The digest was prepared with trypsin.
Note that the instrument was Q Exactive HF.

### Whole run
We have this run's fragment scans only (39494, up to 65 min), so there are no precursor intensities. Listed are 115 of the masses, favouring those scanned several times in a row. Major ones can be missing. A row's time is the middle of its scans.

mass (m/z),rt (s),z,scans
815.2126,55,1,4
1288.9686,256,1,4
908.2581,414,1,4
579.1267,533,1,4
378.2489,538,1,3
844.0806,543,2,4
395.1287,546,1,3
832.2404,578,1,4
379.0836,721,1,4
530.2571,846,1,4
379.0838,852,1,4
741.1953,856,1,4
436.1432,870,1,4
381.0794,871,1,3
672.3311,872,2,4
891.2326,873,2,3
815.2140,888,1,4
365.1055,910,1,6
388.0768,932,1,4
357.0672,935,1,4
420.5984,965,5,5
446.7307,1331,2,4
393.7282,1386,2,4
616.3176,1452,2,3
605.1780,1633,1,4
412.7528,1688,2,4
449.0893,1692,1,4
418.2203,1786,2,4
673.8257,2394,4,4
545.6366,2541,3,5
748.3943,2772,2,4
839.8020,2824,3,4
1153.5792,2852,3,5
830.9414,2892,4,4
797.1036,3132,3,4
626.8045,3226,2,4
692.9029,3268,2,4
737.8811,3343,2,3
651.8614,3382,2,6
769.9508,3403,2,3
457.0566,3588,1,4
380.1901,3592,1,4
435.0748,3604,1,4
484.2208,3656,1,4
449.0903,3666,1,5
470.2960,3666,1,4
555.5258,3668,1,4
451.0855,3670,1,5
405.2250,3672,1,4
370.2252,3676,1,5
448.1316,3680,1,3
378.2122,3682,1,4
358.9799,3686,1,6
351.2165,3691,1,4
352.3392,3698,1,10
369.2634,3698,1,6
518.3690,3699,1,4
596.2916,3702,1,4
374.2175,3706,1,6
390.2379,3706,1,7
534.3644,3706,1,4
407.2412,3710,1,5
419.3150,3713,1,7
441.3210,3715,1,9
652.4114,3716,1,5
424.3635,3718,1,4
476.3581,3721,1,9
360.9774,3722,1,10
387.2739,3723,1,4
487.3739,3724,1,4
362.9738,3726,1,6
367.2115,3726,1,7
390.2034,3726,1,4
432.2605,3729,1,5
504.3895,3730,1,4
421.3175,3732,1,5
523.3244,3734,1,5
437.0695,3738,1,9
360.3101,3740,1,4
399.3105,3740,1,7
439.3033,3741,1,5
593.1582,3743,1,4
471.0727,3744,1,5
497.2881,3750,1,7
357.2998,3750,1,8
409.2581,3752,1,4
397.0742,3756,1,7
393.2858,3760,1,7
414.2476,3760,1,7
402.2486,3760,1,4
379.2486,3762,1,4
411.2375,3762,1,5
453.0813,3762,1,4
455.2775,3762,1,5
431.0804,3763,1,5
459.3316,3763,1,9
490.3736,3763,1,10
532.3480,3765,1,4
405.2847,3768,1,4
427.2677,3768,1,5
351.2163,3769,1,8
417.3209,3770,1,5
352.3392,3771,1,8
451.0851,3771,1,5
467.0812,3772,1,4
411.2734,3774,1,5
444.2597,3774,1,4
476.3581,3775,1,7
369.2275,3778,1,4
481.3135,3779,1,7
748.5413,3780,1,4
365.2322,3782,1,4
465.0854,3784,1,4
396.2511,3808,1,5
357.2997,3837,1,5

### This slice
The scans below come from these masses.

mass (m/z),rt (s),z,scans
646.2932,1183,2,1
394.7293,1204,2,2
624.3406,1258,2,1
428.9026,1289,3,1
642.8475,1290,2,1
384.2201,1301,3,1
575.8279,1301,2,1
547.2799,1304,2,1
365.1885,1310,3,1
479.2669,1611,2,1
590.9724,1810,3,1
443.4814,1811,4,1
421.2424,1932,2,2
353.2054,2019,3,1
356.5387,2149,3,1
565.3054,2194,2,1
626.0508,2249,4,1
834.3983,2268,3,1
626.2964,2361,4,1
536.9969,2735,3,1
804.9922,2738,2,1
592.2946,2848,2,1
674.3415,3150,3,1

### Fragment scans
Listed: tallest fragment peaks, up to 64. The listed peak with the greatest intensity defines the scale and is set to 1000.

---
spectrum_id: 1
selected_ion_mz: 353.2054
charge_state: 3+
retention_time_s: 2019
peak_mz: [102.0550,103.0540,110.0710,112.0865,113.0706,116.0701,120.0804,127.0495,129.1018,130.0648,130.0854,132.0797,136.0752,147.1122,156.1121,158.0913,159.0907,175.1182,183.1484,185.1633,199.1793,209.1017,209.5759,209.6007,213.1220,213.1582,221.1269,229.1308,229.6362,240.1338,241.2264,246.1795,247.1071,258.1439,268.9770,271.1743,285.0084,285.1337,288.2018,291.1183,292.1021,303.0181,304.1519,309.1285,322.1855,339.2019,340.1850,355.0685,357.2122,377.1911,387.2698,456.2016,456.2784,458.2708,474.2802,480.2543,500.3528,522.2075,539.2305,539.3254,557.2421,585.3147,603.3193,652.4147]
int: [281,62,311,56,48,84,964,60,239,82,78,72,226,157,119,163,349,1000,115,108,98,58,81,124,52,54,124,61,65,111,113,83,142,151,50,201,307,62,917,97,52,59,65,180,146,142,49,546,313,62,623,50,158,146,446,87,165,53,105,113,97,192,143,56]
Interpreted peaks: 175.1182 -> y1 +R, 288.2018 -> y2 +L, 387.2698 -> y3 +V, 500.3528 -> y4 +L, 309.1285 -> b3 +GNH, 456.2016 -> b4 +F, 557.2421 -> b5 +T, 158.0913 -> y1-NH3, 271.1743 -> y2-NH3, 291.1183 -> b3-H2O, 292.1021 -> b3-NH3, 539.2305 -> b5-H2O, 185.1633 -> LV-CO internal, 213.1582 -> LV internal, 285.1337 -> HF internal, 110.0710 -> imm. H, 112.0865 -> imm. R-NH3, 120.0804 -> imm. F
Sequence: GNHFTLVLR at M+1
Confidence: secure
Competing matches: none in contention

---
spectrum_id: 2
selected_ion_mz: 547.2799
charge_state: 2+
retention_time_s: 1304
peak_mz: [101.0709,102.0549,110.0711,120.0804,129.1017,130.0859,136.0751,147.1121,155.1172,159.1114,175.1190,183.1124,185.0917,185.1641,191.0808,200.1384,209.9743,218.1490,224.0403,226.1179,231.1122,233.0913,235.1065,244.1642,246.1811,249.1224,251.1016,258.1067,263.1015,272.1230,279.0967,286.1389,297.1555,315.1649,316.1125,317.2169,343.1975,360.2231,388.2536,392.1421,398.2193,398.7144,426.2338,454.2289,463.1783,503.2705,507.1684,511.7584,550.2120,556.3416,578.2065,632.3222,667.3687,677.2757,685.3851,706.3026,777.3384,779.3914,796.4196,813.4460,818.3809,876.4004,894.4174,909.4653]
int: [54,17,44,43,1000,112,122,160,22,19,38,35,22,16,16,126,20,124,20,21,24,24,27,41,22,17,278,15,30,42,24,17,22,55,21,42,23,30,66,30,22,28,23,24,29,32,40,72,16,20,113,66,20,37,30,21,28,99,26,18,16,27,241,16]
Interpreted peaks: 147.1121 -> y1 +K, 218.1490 -> y2 +A, 317.2169 -> y3 +V, 388.2536 -> y4 +A, 632.3222 -> y6 +ED, 779.3914 -> y7 +F, 894.4174 -> y8 +D, 511.7584 -> y9^2+ +K, 200.1384 -> b2 +AK, 315.1649 -> b3 +D, 706.3026 -> b6 +FED, 777.3384 -> b7 +A, 876.4004 -> b8 +V, 129.1017 -> y1-H2O, 130.0859 -> y1-NH3, 183.1124 -> b2-NH3, 297.1555 -> b3-H2O, 286.1389 -> DAV internal, 316.1125 -> EDA internal, 392.1421 -> DFE internal, 463.1783 -> FEDA internal, 507.1684 -> DFED internal, 102.0549 -> imm. E, 120.0804 -> imm. F
Sequence: AKDFEDAVAK
Confidence: secure
Competing matches: none in contention

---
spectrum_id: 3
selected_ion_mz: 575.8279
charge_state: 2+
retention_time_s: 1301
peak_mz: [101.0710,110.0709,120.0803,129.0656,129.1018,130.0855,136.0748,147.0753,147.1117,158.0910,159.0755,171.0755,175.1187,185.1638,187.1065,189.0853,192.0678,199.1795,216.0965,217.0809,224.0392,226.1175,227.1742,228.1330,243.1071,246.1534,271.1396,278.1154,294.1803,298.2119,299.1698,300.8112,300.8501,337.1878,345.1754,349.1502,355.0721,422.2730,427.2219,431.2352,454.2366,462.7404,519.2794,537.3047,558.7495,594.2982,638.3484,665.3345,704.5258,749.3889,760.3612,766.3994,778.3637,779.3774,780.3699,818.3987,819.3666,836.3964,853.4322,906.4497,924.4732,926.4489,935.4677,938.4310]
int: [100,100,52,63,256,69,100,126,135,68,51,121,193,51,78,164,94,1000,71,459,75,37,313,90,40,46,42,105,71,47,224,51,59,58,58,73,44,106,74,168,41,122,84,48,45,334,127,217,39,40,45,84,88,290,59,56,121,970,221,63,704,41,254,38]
Interpreted peaks: 147.1117 -> y1 +K, 294.1803 -> y2 +F, 422.2730 -> y3 +K, 537.3047 -> y4 +D, 638.3484 -> y5 +T, 766.3994 -> y6 +Q, 853.4322 -> y7 +S, 427.2219 -> y7^2+, 924.4732 -> y8 +A, 462.7404 -> y8^2+, 519.2794 -> y9^2+ +I, 227.1742 -> b2 +LI, 298.2119 -> b3 +A, 129.1018 -> y1-H2O, 130.0855 -> y1-NH3, 199.1795 -> a2, 345.1754 -> TDK internal, 101.0710 -> imm. Q, 120.0803 -> imm. F
Sequence: LIASQTDKFK
Confidence: secure
Competing matches: none in contention
Likely also present: TDVGNAYNAAR, charge 2, m/z 576.28; its peaks: 175.1187 -> y1, 217.0809 -> b2, 246.1534 -> y2, 431.2352 -> y4, 594.2982 -> y5, 665.3345 -> y6, 779.3774 -> y7, 836.3964 -> y8, 935.4677 -> y9

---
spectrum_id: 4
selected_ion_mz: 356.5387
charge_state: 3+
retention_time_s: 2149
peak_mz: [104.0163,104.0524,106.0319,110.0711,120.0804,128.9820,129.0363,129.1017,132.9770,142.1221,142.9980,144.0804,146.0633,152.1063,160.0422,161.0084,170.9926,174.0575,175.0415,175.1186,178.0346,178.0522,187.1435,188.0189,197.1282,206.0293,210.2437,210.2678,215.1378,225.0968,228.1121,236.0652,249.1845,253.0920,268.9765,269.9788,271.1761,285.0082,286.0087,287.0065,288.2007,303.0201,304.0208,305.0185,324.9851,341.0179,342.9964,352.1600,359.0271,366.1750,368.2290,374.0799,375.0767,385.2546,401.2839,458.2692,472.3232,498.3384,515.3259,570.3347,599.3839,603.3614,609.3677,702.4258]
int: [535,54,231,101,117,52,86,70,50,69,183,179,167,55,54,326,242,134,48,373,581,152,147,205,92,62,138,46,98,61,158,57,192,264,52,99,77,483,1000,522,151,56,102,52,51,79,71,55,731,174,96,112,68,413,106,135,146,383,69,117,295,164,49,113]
Interpreted peaks: 175.1186 -> y1 +R, 288.2007 -> y2 +L, 401.2839 -> y3 +L, 472.3232 -> y4 +A, 603.3614 -> y5 +M, 702.4258 -> y6 +V, 366.1750 -> b3 +IDH, 271.1761 -> y2-NH3, 104.0524 -> imm. M, 110.0711 -> imm. H
Sequence: IDHVMALLR
Confidence: probable
Competing matches: none in contention

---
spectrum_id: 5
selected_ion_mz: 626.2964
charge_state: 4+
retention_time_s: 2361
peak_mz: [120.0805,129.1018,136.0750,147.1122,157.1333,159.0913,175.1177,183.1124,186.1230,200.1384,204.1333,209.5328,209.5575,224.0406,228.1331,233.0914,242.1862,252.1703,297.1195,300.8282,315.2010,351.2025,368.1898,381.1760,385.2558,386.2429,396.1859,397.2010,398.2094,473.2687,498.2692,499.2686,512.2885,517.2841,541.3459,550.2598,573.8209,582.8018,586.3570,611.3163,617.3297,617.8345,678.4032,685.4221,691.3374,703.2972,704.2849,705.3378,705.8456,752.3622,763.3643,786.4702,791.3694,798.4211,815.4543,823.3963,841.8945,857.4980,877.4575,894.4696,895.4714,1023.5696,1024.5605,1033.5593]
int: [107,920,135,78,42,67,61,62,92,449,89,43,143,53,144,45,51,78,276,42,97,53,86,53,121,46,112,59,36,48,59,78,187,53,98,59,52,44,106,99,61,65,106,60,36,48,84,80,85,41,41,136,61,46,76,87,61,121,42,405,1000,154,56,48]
Interpreted peaks: 175.1177 -> y1 +R, 385.2558 -> y3 +PL, 541.3459 -> y5 +GV, 678.4032 -> y6 +H, 815.4543 -> y7 +H, 1033.5593 -> y9 +AF, 517.2841 -> y9^2+, 582.8018 -> y10^2+ +M, 611.3163 -> y11^2+ +G, 705.3378 -> y13^2+ +GM, 791.3694 -> y15^2+ +GD, 841.8945 -> y16^2+ +T, 798.4211 -> y7-NH3, 703.2972 -> b7-H2O, 704.2849 -> b7-NH3, 120.0805 -> imm. F, 136.0750 -> imm. Y, 705.8456 -> y13^2+ isotope
Sequence: YNTN[Deamidated]GGIVTGDGMGMAFHHGVPLR
Confidence: favoured
Competing matches: YN[Deamidated]TNGGIVTGDGMGMAFHHGVPLR [outside chance]

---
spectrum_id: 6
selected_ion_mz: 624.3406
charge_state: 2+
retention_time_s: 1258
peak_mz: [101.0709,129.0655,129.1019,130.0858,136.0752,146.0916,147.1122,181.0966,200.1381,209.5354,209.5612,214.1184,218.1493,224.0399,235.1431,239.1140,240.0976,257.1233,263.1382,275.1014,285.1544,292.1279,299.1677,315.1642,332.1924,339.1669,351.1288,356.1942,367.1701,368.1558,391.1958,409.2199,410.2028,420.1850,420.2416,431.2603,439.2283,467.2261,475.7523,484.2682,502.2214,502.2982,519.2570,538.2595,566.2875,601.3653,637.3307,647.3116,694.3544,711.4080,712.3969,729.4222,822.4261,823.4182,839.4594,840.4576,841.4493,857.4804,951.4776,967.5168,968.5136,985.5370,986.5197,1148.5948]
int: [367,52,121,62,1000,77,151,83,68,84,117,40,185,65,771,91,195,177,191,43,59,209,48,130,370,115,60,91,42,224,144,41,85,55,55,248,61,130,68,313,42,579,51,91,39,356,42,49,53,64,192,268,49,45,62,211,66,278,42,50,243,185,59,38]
Interpreted peaks: 147.1122 -> y1 +K, 218.1493 -> y2 +A, 332.1924 -> y3 +N, 431.2603 -> y4 +V, 502.2982 -> y5 +A, 601.3653 -> y6 +V, 729.4222 -> y7 +Q, 857.4804 -> y8 +Q, 985.5370 -> y9 +Q, 1148.5948 -> y10 +Y, 263.1382 -> b2 +VY, 391.1958 -> b3 +Q, 519.2570 -> b4 +Q, 647.3116 -> b5 +Q, 129.1019 -> y1-H2O, 130.0858 -> y1-NH3, 200.1381 -> y2-H2O, 315.1642 -> y3-NH3, 712.3969 -> y7-NH3, 840.4576 -> y8-NH3, 968.5136 -> y9-NH3, 566.2875 -> y10-NH3^2+, 235.1431 -> a2, 214.1184 -> VN internal, 257.1233 -> QQ internal, 285.1544 -> AVN internal, 292.1279 -> YQ internal, 299.1677 -> QVA internal, 356.1942 -> QQV internal, 420.1850 -> YQQ internal, 101.0709 -> imm. Q, 136.0752 -> imm. Y
Sequence: VYQQQVAVNAK
Confidence: secure
Competing matches: none in contention

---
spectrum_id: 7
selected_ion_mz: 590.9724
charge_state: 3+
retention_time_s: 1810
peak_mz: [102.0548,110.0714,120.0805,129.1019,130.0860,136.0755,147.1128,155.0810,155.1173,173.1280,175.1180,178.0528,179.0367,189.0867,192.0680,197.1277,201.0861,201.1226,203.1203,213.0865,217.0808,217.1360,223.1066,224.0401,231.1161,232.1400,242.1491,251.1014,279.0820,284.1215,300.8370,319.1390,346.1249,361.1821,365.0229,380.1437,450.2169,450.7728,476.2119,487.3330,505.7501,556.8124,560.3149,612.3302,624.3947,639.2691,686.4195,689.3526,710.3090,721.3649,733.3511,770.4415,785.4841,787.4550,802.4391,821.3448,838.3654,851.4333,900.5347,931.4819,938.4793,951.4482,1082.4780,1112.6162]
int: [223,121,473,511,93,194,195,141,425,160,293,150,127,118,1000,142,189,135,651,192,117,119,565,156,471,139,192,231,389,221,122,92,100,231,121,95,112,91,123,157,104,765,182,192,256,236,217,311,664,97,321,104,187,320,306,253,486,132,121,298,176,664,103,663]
Interpreted peaks: 175.1180 -> y1 +R, 487.3330 -> y4 +AIK, 624.3947 -> y5 +H, 787.4550 -> y6 +Y, 900.5347 -> y7 +I, 450.7728 -> y7^2+, 1112.6162 -> y9 +PD, 556.8124 -> y9^2+, 201.1226 -> b2 +LS, 612.3302 -> y10-H2O^2+, 173.1280 -> a2, 346.1249 -> SEE internal, 102.0548 -> imm. E, 110.0714 -> imm. H, 136.0755 -> imm. Y
Sequence: LSEEAEPDIYHAIKR
Confidence: secure
Competing matches: none in contention
Likely also present: VMLQAYDEGR, charge 2, m/z 591.29; its peaks: 231.1161 -> b2, 232.1400 -> y2, 361.1821 -> y3, 639.2691 -> y5, 710.3090 -> y6, 838.3654 -> y7, 951.4482 -> y8

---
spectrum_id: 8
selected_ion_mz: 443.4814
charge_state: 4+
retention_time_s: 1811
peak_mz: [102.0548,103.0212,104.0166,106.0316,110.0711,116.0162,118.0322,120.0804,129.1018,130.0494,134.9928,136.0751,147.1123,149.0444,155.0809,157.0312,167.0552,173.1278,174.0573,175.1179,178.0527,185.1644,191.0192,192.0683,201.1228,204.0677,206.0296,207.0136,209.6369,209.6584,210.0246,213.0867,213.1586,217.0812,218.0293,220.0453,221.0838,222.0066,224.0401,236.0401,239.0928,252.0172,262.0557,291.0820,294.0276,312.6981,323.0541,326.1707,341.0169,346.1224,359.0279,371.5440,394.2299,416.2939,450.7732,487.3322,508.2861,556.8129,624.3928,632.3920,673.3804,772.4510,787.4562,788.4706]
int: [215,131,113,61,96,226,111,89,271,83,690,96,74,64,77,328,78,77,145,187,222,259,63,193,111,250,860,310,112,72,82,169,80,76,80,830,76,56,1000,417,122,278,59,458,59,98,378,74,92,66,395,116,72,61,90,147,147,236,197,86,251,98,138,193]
Same neutral mass as scan 7, at another charge and at about the same time. Shared peaks include that scan's b2, y1, y4, y5, y6, y7^2+ and y9^2+.
Interpreted peaks: 175.1179 -> y1 +R, 416.2939 -> y3 +IK, 487.3322 -> y4 +A, 624.3928 -> y5 +H, 312.6981 -> y5^2+, 787.4562 -> y6 +Y, 394.2299 -> y6^2+, 450.7732 -> y7^2+ +I, 508.2861 -> y8^2+ +D, 556.8129 -> y9^2+ +P, 371.5440 -> y9^3+, 201.1228 -> b2 +LS, 173.1278 -> a2, 102.0548 -> imm. E, 110.0711 -> imm. H, 136.0751 -> imm. Y
Sequence: LSEEAEPDIYHAIKR
Confidence: secure
Competing matches: none in contention

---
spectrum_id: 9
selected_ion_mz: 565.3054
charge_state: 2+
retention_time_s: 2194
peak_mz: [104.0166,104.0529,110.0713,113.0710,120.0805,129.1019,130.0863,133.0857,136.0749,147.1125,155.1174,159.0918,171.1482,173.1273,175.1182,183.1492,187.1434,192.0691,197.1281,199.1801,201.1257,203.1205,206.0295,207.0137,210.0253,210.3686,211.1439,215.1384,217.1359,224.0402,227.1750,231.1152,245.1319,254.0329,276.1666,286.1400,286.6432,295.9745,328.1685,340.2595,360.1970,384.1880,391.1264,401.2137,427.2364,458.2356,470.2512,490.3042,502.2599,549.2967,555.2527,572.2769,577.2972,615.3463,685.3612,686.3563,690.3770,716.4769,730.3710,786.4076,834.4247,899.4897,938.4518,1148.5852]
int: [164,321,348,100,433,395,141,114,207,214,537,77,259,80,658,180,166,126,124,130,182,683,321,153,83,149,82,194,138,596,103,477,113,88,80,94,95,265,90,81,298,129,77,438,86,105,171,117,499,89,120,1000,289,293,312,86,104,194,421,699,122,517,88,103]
Interpreted peaks: 175.1182 -> y1 +R, 360.1970 -> y3 +NA, 572.2769 -> y5 +PD, 286.6432 -> y5^2+, 685.3612 -> y6 +L, 786.4076 -> y7 +T, 899.4897 -> y8 +I, 231.1152 -> b2 +VM, 555.2527 -> y5-NH3, 427.2364 -> b4-H2O, 203.1205 -> a2, 104.0529 -> imm. M
Sequence: VMITLPDNAR
Confidence: secure
Competing matches: none in contention
Likely also present: KYDAVISGMDITPER, charge 3, m/z 565.62; its peaks: 401.2137 -> y3, 502.2599 -> y4, 577.2972 -> b5, 615.3463 -> y5, 690.3770 -> b6, 730.3710 -> y6

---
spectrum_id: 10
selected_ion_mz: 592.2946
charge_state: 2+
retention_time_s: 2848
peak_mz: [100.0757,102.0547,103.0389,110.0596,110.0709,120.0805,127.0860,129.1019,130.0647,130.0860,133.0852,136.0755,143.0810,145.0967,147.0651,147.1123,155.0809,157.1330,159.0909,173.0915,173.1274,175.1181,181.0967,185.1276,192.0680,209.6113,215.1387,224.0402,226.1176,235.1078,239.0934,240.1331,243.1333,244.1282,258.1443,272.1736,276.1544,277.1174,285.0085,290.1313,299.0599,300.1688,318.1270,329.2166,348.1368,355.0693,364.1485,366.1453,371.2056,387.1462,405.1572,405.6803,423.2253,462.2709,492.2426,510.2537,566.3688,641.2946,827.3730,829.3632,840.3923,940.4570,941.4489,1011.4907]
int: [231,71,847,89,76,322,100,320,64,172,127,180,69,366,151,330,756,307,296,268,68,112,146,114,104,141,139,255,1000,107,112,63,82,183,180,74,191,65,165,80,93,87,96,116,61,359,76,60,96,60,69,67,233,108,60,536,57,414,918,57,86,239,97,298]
Interpreted peaks: 147.1123 -> y1 +K, 276.1544 -> y2 +E, 423.2253 -> y3 +F, 510.2537 -> y4 +S, 641.2946 -> y5 +M, 827.3730 -> y6 +W, 940.4570 -> y7 +I, 1011.4907 -> y8 +A, 173.0915 -> b2 +AT, 244.1282 -> b3 +A, 129.1019 -> y1-H2O, 130.0860 -> y1-NH3, 258.1443 -> y2-H2O, 492.2426 -> y4-H2O, 405.6803 -> y6-NH3^2+, 155.0809 -> b2-H2O, 226.1176 -> b3-H2O, 145.0967 -> a2, 157.1330 -> AI-CO internal, 185.1276 -> AI internal, 235.1078 -> SF internal, 272.1736 -> IW-CO internal, 277.1174 -> FE internal, 290.1313 -> WM-CO internal, 300.1688 -> IW internal, 318.1270 -> WM internal, 348.1368 -> MSF-H2O internal, 364.1485 -> SFE internal, 366.1453 -> MSF internal, 371.2056 -> AIW internal, 387.1462 -> WMS-H2O internal, 405.1572 -> WMS internal, 102.0547 -> imm. E, 120.0805 -> imm. F, 159.0909 -> imm. W
Sequence: ATAIWMSFEK
Confidence: secure
Competing matches: none in contention

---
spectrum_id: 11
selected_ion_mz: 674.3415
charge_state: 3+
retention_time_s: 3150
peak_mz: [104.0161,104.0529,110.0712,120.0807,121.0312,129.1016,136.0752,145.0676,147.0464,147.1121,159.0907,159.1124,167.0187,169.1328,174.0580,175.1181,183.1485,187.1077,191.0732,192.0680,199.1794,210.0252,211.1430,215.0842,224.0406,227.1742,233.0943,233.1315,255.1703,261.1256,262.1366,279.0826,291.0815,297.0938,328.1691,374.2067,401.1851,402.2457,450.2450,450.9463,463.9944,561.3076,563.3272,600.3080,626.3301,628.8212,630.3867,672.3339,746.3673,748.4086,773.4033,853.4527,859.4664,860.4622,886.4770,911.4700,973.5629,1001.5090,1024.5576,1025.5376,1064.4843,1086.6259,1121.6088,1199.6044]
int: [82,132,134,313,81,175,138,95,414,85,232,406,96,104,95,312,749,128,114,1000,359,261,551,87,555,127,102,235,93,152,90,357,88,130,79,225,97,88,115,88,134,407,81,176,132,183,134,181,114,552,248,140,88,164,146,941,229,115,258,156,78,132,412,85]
Interpreted peaks: no assignments
Sequence: not identified
Part of the spectrum fits: LLPLYGQIFQR, charge 2, m/z 674.39; its peaks: 175.1181 -> y1, 227.1742 -> b2, 450.2450 -> y3, 563.3272 -> y4, 748.4086 -> y6, 911.4700 -> y7, 1024.5576 -> y8, 1121.6088 -> y9

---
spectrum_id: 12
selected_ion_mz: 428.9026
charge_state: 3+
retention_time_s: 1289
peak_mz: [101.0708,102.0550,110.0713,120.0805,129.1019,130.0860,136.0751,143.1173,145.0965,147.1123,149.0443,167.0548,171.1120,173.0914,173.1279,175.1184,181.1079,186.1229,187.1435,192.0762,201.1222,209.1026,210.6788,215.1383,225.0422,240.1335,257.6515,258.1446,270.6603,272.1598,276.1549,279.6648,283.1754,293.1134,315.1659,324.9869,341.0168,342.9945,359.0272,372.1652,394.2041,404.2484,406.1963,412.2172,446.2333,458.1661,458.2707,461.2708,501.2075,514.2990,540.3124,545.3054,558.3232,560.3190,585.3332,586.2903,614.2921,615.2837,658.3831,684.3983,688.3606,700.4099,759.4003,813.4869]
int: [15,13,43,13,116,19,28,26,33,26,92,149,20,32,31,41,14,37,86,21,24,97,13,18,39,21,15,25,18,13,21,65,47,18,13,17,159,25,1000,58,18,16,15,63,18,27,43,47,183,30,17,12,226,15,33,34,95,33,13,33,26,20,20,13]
Interpreted peaks: 147.1123 -> y1 +K, 276.1549 -> y2 +E, 404.2484 -> y3 +K, 461.2708 -> y4 +G, 558.3232 -> y5 +P, 279.6648 -> y5^2+, 209.1026 -> b2 +AH, 372.1652 -> b3 +Y, 501.2075 -> b4 +E, 614.2921 -> b5 +I, 129.1019 -> y1-H2O, 130.0860 -> y1-NH3, 258.1446 -> y2-H2O, 540.3124 -> y5-H2O, 270.6603 -> y5-H2O^2+, 181.1079 -> a2, 283.1754 -> PGK internal, 315.1659 -> GKE internal, 406.1963 -> YEI internal, 412.2172 -> PGKE internal, 102.0550 -> imm. E, 110.0713 -> imm. H, 136.0751 -> imm. Y
Sequence: AHYEILPGKEK
Confidence: secure
Competing matches: none in contention

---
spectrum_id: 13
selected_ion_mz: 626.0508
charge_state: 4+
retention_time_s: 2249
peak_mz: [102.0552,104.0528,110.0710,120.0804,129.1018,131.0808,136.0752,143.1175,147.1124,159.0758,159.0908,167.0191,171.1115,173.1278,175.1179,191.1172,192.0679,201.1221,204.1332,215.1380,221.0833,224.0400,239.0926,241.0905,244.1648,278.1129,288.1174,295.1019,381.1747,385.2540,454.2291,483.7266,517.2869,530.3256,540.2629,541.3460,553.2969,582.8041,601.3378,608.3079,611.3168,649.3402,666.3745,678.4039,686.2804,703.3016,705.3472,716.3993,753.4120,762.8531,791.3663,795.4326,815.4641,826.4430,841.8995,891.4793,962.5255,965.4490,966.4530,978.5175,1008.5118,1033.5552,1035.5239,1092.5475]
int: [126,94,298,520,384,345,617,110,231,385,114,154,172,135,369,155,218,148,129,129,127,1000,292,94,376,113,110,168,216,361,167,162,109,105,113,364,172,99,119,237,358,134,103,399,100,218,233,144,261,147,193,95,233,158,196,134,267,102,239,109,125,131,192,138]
Interpreted peaks: 175.1179 -> y1 +R, 385.2540 -> y3 +PL, 541.3460 -> y5 +GV, 678.4039 -> y6 +H, 815.4641 -> y7 +H, 962.5255 -> y8 +F, 1033.5552 -> y9 +A, 517.2869 -> y9^2+, 582.8041 -> y10^2+ +M, 611.3168 -> y11^2+ +G, 705.3472 -> y13^2+ +GM, 762.8531 -> y14^2+ +D, 791.3663 -> y15^2+ +G, 841.8995 -> y16^2+ +T, 278.1129 -> b2 +YN, 703.3016 -> b7-NH3, 104.0528 -> imm. M, 110.0710 -> imm. H, 120.0804 -> imm. F, 136.0752 -> imm. Y
Sequence: YNTNGGIVTGDGMGMAFHHGVPLR
Confidence: secure
Competing matches: none in contention

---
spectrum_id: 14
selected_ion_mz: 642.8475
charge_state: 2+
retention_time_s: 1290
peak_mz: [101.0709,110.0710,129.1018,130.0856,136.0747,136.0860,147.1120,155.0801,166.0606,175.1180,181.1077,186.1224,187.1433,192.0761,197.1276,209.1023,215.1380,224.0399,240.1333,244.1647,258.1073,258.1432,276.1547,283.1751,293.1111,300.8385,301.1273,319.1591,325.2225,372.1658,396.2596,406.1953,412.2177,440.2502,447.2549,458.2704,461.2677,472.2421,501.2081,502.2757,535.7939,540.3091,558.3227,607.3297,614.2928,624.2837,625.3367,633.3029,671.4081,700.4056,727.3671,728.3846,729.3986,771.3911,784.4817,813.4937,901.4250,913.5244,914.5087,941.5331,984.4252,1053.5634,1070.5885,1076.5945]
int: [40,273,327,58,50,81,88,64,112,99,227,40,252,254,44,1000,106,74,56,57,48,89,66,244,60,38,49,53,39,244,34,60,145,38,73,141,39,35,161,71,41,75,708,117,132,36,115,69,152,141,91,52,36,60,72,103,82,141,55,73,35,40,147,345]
Same neutral mass as scan 12, at another charge and at about the same time. The peaks in common include scan 12's b2, b3, b4, b5, y1, y2, y4 and y5.
Interpreted peaks: 147.1120 -> y1 +K, 276.1547 -> y2 +E, 461.2677 -> y4 +GK, 558.3227 -> y5 +P, 671.4081 -> y6 +L, 784.4817 -> y7 +I, 913.5244 -> y8 +E, 1076.5945 -> y9 +Y, 607.3297 -> y10^2+ +H, 209.1023 -> b2 +AH, 372.1658 -> b3 +Y, 501.2081 -> b4 +E, 614.2928 -> b5 +I, 727.3671 -> b6 +L, 129.1018 -> y1-H2O, 130.0856 -> y1-NH3, 258.1432 -> y2-H2O, 540.3091 -> y5-H2O, 181.1077 -> a2, 155.0801 -> PG internal, 186.1224 -> GK internal, 283.1751 -> PGK internal, 293.1111 -> YE internal, 301.1273 -> HY internal, 396.2596 -> LPGK internal, 406.1953 -> YEI internal, 412.2177 -> PGKE internal, 110.0710 -> imm. H, 136.0747 -> imm. Y
Sequence: AHYEILPGKEK
Confidence: probable
Competing matches: none in contention
Likely also present: TLEQINKPSVR, charge 2, m/z 642.87; its peaks: 175.1180 -> y1, 215.1380 -> b2, 458.2704 -> y4, 700.4056 -> y6, 813.4937 -> y7, 1070.5885 -> y9

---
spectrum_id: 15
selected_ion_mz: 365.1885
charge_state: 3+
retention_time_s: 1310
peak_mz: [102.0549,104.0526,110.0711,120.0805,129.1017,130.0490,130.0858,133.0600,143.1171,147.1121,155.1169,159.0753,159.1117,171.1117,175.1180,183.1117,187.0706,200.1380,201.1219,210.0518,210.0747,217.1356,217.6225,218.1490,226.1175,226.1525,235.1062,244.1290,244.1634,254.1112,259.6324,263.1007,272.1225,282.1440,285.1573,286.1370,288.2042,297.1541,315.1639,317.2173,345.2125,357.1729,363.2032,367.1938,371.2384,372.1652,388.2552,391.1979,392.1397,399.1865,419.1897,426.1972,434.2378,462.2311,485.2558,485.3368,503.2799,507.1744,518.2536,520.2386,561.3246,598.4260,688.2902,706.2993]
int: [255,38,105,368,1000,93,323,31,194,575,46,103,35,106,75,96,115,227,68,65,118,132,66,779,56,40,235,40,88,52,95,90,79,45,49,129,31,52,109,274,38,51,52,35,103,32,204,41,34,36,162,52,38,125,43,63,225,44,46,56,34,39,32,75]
Same neutral mass as scan 2, in a different charge state and at about the same time. The peaks in common include scan 2's b2, b3, b6, y1, y2, y3 and y4.
Interpreted peaks: 147.1121 -> y1 +K, 218.1490 -> y2 +A, 317.2173 -> y3 +V, 159.1117 -> y3^2+, 388.2552 -> y4 +A, 503.2799 -> y5 +D, 200.1380 -> b2 +AK, 315.1639 -> b3 +D, 462.2311 -> b4 +F, 706.2993 -> b6 +ED, 129.1017 -> y1-H2O, 130.0858 -> y1-NH3, 201.1219 -> y2-NH3, 183.1117 -> b2-NH3, 297.1541 -> b3-H2O, 688.2902 -> b6-H2O, 434.2378 -> a4, 143.1171 -> AV-CO internal, 159.0753 -> DA-CO internal, 171.1117 -> AV internal, 187.0706 -> DA internal, 235.1062 -> DF-CO internal, 244.1290 -> KD internal, 263.1007 -> DF internal, 286.1370 -> DAV internal, 357.1729 -> DAVA internal, 391.1979 -> KDF internal, 392.1397 -> DFE internal, 520.2386 -> KDFE internal, 102.0549 -> imm. E, 120.0805 -> imm. F
Sequence: AKDFEDAVAK
Confidence: secure
Competing matches: none in contention

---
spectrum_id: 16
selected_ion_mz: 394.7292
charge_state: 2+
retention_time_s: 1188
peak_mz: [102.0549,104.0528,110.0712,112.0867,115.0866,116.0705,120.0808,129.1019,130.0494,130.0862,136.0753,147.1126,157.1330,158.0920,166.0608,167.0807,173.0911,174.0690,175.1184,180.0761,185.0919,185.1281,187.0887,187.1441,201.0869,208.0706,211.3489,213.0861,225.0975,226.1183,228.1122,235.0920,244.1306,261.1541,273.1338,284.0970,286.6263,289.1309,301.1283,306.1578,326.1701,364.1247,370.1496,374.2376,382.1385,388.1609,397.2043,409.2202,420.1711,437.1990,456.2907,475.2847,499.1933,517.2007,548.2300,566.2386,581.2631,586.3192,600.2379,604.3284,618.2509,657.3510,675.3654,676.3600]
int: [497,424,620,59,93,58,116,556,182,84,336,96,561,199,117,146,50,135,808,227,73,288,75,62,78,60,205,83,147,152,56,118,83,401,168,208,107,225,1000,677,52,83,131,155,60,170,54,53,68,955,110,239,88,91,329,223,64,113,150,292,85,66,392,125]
Interpreted peaks: 147.1126 -> y1 +K, 261.1541 -> y2 +N, 374.2376 -> y3 +L, 475.2847 -> y4 +T, 604.3284 -> y5 +E, 675.3654 -> y6 +A, 185.1281 -> b2 +LA, 129.1019 -> y1-H2O, 130.0862 -> y1-NH3, 244.1306 -> y2-NH3, 586.3192 -> y5-H2O, 657.3510 -> y6-H2O, 397.2043 -> b4-H2O, 157.1330 -> a2, 102.0549 -> imm. E
Sequence: LAETLNK
Confidence: secure
Competing matches: none in contention

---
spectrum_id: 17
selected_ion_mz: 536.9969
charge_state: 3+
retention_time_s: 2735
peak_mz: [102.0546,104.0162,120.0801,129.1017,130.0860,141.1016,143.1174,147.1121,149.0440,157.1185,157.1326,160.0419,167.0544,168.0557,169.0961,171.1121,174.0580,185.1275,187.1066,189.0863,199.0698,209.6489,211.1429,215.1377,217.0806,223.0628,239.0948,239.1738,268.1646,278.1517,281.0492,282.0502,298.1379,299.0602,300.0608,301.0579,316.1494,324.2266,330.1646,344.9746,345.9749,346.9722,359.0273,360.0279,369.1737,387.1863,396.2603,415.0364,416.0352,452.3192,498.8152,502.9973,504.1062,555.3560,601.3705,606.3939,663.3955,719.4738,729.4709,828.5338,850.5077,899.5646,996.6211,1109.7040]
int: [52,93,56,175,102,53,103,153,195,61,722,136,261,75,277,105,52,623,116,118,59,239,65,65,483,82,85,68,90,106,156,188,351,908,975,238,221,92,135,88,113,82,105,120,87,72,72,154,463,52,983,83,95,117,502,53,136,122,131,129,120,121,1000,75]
Interpreted peaks: 147.1121 -> y1 +K, 278.1517 -> y2 +M, 601.3705 -> y5 +PLL, 729.4709 -> y6 +K, 828.5338 -> y7 +V, 899.5646 -> y8 +A, 996.6211 -> y9 +P, 498.8152 -> y9^2+, 1109.7040 -> y10 +L, 555.3560 -> y10^2+, 663.3955 -> y12^2+ +SE, 185.1275 -> b2 +LA, 129.1017 -> y1-H2O, 130.0860 -> y1-NH3, 157.1326 -> a2, 268.1646 -> PAV internal, 298.1379 -> VSE-H2O internal, 316.1494 -> VSE internal, 324.2266 -> PLL internal, 330.1646 -> SEL internal, 387.1863 -> AVSE internal, 396.2603 -> PAVK internal, 452.3192 -> KPLL internal, 606.3939 -> PAVKPL internal, 102.0546 -> imm. E
Sequence: LAVSELPAVKPLLMK
Confidence: secure
Competing matches: none in contention

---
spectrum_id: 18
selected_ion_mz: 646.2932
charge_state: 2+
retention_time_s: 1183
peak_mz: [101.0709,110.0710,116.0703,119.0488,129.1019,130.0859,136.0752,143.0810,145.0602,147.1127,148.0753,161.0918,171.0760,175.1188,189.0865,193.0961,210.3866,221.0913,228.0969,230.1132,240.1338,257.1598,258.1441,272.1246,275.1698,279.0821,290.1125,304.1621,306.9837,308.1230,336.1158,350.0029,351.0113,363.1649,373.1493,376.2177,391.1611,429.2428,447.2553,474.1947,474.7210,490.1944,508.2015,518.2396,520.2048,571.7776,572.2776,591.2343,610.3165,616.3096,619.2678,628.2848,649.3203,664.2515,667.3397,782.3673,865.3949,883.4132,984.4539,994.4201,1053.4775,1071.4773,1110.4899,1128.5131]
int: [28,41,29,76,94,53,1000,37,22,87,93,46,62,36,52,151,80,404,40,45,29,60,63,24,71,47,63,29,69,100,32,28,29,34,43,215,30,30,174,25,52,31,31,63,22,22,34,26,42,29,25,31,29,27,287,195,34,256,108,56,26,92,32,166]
Interpreted peaks: 147.1127 -> y1 +K, 275.1698 -> y2 +Q, 376.2177 -> y3 +T, 447.2553 -> y4 +A, 610.3165 -> y5 +Y, 667.3397 -> y6 +G, 782.3673 -> y7 +D, 883.4132 -> y8 +T, 984.4539 -> y9 +T, 1128.5131 -> y11 +GS, 221.0913 -> b2 +YG, 308.1230 -> b3 +S, 129.1019 -> y1-H2O, 130.0859 -> y1-NH3, 257.1598 -> y2-H2O, 258.1441 -> y2-NH3, 429.2428 -> y4-H2O, 865.3949 -> y8-H2O, 1053.4775 -> y10-H2O, 290.1125 -> b3-H2O, 391.1611 -> b4-H2O, 664.2515 -> b7-H2O, 193.0961 -> a2, 145.0602 -> GS internal, 161.0918 -> ST-CO internal, 171.0760 -> ST-H2O internal, 189.0865 -> ST internal, 230.1132 -> TQ internal, 336.1158 -> DGY internal, 101.0709 -> imm. Q, 136.0752 -> imm. Y
Sequence: YGSTTDGYATQK
Confidence: secure
Competing matches: none in contention

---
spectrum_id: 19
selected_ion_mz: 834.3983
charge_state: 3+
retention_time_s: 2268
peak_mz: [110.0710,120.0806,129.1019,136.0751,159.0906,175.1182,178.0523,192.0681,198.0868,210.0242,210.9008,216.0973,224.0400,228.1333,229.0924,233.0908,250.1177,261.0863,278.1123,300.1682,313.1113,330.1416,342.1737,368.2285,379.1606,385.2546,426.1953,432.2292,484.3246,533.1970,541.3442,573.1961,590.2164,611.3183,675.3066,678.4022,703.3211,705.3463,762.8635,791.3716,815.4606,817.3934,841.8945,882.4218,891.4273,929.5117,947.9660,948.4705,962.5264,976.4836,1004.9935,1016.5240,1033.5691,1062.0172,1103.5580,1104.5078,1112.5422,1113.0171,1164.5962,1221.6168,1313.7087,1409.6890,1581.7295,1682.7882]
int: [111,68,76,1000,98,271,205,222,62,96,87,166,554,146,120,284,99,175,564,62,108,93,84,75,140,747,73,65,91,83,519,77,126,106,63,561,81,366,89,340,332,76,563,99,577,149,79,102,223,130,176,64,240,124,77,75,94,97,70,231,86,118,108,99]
Same neutral mass as scan 13, at another charge and at about the same time. Recurring here: scan 13's y7, y8, y9, y11^2+, y13^2+, y14^2+, y15^2+ and y16^2+.
Interpreted peaks: 175.1182 -> y1 +R, 385.2546 -> y3 +PL, 484.3246 -> y4 +V, 541.3442 -> y5 +G, 678.4022 -> y6 +H, 815.4606 -> y7 +H, 962.5264 -> y8 +F, 1033.5691 -> y9 +A, 1164.5962 -> y10 +M, 1221.6168 -> y11 +G, 611.3183 -> y11^2+, 1409.6890 -> y13 +GM, 705.3463 -> y13^2+, 762.8635 -> y14^2+ +D, 1581.7295 -> y15 +G, 791.3716 -> y15^2+, 1682.7882 -> y16 +T, 841.8945 -> y16^2+, 891.4273 -> y17^2+ +V, 947.9660 -> y18^2+ +I, 976.4836 -> y19^2+ +G, 1004.9935 -> y20^2+ +G, 1062.0172 -> y21^2+ +N, 1112.5422 -> y22^2+ +T, 278.1123 -> b2 +YN, 379.1606 -> b3 +T, 368.2285 -> y3-NH3, 882.4218 -> y17-H2O^2+, 261.0863 -> b2-NH3, 533.1970 -> b5-NH3, 590.2164 -> b6-NH3, 250.1177 -> a2, 198.0868 -> NT-H2O internal, 216.0973 -> NT internal, 228.1333 -> GGI internal, 229.0924 -> NGG internal, 330.1416 -> NTN internal, 342.1737 -> NGGI internal, 110.0710 -> imm. H, 120.0806 -> imm. F, 136.0751 -> imm. Y, 948.4705 -> y18^2+ isotope
Sequence: YNTNGGIVTGDGMGMAFHHGVPLR
Confidence: secure
Competing matches: none in contention

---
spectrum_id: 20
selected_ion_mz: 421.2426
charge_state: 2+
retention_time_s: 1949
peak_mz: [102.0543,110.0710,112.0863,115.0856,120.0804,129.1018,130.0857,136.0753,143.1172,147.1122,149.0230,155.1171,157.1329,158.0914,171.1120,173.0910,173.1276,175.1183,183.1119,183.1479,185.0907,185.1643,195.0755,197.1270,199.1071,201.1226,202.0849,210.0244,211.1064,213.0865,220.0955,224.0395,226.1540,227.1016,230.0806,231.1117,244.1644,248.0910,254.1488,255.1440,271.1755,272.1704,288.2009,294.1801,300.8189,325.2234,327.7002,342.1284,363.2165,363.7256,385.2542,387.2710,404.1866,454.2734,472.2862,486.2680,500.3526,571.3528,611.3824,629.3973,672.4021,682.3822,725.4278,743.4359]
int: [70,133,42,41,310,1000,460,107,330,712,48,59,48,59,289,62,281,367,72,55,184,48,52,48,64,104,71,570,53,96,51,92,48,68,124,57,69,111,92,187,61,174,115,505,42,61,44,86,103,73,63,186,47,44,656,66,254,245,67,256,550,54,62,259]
Interpreted peaks: 175.1183 -> y1 +R, 288.2009 -> y2 +L, 387.2710 -> y3 +V, 500.3526 -> y4 +I, 629.3973 -> y5 +E, 363.7256 -> y6^2+ +P, 213.0865 -> b2 +DP, 342.1284 -> b3 +E, 158.0914 -> y1-NH3, 271.1755 -> y2-NH3, 611.3824 -> y5-H2O, 195.0755 -> b2-H2O, 185.0907 -> a2, 102.0543 -> imm. E, 112.0863 -> imm. R-NH3
Sequence: DPEIVLR
Confidence: secure
Competing matches: none in contention
Likely also present: VATVSLPR, charge 2, m/z 421.76; its peaks: 171.1120 -> b2, 272.1704 -> y2, 385.2542 -> y3, 472.2862 -> y4, 571.3528 -> y5, 672.4021 -> y6, 743.4359 -> y7

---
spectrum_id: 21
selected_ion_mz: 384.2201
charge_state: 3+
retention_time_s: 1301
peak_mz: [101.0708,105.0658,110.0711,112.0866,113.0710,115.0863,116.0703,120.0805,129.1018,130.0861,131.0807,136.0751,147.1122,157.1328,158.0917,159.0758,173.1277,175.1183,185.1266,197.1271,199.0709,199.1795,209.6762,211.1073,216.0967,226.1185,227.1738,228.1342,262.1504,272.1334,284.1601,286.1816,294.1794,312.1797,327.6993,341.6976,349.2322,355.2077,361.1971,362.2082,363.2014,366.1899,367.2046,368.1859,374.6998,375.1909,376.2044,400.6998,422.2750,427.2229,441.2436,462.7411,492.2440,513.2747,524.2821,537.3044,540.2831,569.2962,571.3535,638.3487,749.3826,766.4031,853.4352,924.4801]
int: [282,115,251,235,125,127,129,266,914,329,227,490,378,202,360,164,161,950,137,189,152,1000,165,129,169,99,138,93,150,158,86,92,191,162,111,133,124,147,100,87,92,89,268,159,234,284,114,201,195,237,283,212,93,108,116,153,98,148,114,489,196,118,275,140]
The same neutral mass as scan 3, at another charge and at about the same time. Shared peaks include scan 3's y3, y4, y5, y6, y7, y7^2+, y8 and y8^2+.
Interpreted peaks: 147.1122 -> y1 +K, 294.1794 -> y2 +F, 422.2750 -> y3 +K, 537.3044 -> y4 +D, 638.3487 -> y5 +T, 766.4031 -> y6 +Q, 853.4352 -> y7 +S, 427.2229 -> y7^2+, 924.4801 -> y8 +A, 462.7411 -> y8^2+, 227.1738 -> b2 +LI, 129.1018 -> y1-H2O, 130.0861 -> y1-NH3, 749.3826 -> y6-NH3, 374.6998 -> y6-H2O^2+, 375.1909 -> y6-NH3^2+, 199.1795 -> a2, 492.2440 -> TDKF internal, 101.0708 -> imm. Q, 120.0805 -> imm. F
Sequence: LIASQTDKFK
Confidence: secure
Competing matches: none in contention

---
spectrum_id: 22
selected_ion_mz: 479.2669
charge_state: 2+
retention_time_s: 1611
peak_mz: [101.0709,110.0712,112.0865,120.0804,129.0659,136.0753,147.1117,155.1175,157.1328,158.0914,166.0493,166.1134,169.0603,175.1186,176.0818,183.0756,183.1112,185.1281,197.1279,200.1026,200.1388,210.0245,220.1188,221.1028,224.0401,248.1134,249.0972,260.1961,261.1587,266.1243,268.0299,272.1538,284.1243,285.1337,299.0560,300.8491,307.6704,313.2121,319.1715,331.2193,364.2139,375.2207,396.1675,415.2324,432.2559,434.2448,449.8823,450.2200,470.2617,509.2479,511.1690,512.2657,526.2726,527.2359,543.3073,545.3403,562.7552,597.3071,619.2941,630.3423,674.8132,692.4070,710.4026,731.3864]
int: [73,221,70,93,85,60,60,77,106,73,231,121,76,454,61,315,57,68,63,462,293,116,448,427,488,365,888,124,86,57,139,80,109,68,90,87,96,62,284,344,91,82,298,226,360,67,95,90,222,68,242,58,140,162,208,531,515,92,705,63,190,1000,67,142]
Interpreted peaks: 175.1186 -> y1 +R, 319.1715 -> y3 +GS, 432.2559 -> y4 +L, 545.3403 -> y5 +L, 692.4070 -> y6 +F, 415.2324 -> y7^2+ +H, 266.1243 -> b2 +QH, 526.2726 -> b4 +FL, 158.0914 -> y1-NH3, 248.1134 -> b2-H2O, 249.0972 -> b2-NH3, 396.1675 -> b3-NH3, 509.2479 -> b4-NH3, 101.0709 -> a1, 470.2617 -> parent-H2O^2+, 261.1587 -> FL internal, 285.1337 -> HF internal, 110.0712 -> imm. H, 112.0865 -> imm. R-NH3, 120.0804 -> imm. F
Sequence: QHFLLGSR
Confidence: secure
Competing matches: none in contention

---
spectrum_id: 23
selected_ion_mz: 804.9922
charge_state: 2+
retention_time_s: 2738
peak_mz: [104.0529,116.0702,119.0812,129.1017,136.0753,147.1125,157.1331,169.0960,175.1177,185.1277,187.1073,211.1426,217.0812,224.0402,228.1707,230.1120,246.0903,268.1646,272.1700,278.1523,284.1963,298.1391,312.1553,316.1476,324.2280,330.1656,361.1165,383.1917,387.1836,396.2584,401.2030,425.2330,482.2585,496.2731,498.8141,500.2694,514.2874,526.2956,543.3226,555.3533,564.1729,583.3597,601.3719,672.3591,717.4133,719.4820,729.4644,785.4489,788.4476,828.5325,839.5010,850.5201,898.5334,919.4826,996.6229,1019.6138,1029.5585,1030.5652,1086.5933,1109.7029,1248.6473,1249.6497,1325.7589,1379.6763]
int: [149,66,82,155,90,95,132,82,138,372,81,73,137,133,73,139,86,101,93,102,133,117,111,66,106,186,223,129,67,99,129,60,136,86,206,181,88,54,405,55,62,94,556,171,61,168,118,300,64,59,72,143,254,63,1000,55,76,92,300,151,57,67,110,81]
Same neutral mass as scan 17, in a different charge state and at about the same time. Recurring here: that scan's y2, y5, y6, y7, y9, y9^2+, y10 and y10^2+.
Interpreted peaks: 147.1125 -> y1 +K, 278.1523 -> y2 +M, 601.3719 -> y5 +PLL, 729.4644 -> y6 +K, 828.5325 -> y7 +V, 996.6229 -> y9 +PA, 498.8141 -> y9^2+, 1109.7029 -> y10 +L, 555.3533 -> y10^2+, 185.1277 -> b2 +LA, 284.1963 -> b3 +V, 500.2694 -> b5 +SE, 129.1017 -> y1-H2O, 482.2585 -> b5-H2O, 157.1331 -> a2, 268.1646 -> PAV internal, 298.1391 -> VSE-H2O internal, 312.1553 -> SEL-H2O internal, 316.1476 -> VSE internal, 324.2280 -> PLL internal, 330.1656 -> SEL internal, 387.1836 -> AVSE internal, 396.2584 -> PAVK internal, 104.0529 -> imm. M
Sequence: LAVSELPAVKPLLMK
Confidence: secure
Competing matches: none in contention

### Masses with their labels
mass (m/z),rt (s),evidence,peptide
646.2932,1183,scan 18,YGSTTDGYATQK
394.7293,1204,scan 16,LAETLNK
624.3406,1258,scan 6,VYQQQVAVNAK
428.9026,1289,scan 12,AHYEILPGKEK
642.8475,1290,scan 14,AHYEILPGKEK
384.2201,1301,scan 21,LIASQTDKFK
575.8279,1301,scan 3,LIASQTDKFK
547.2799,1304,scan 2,AKDFEDAVAK
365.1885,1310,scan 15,AKDFEDAVAK
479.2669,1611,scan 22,QHFLLGSR
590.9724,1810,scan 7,LSEEAEPDIYHAIKR
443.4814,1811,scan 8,LSEEAEPDIYHAIKR
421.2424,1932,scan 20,DPEIVLR
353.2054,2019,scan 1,GNHFTLVLR at M+1
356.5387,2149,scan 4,IDHVMALLR
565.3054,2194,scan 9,VMITLPDNAR
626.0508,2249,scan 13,YNTNGGIVTGDGMGMAFHHGVPLR
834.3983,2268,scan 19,YNTNGGIVTGDGMGMAFHHGVPLR
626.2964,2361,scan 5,YNTN[Deamidated]GGIVTGDGMGMAFHHGVPLR (uncertain)
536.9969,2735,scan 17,LAVSELPAVKPLLMK
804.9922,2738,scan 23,LAVSELPAVKPLLMK
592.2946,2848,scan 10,ATAIWMSFEK
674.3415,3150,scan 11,unknown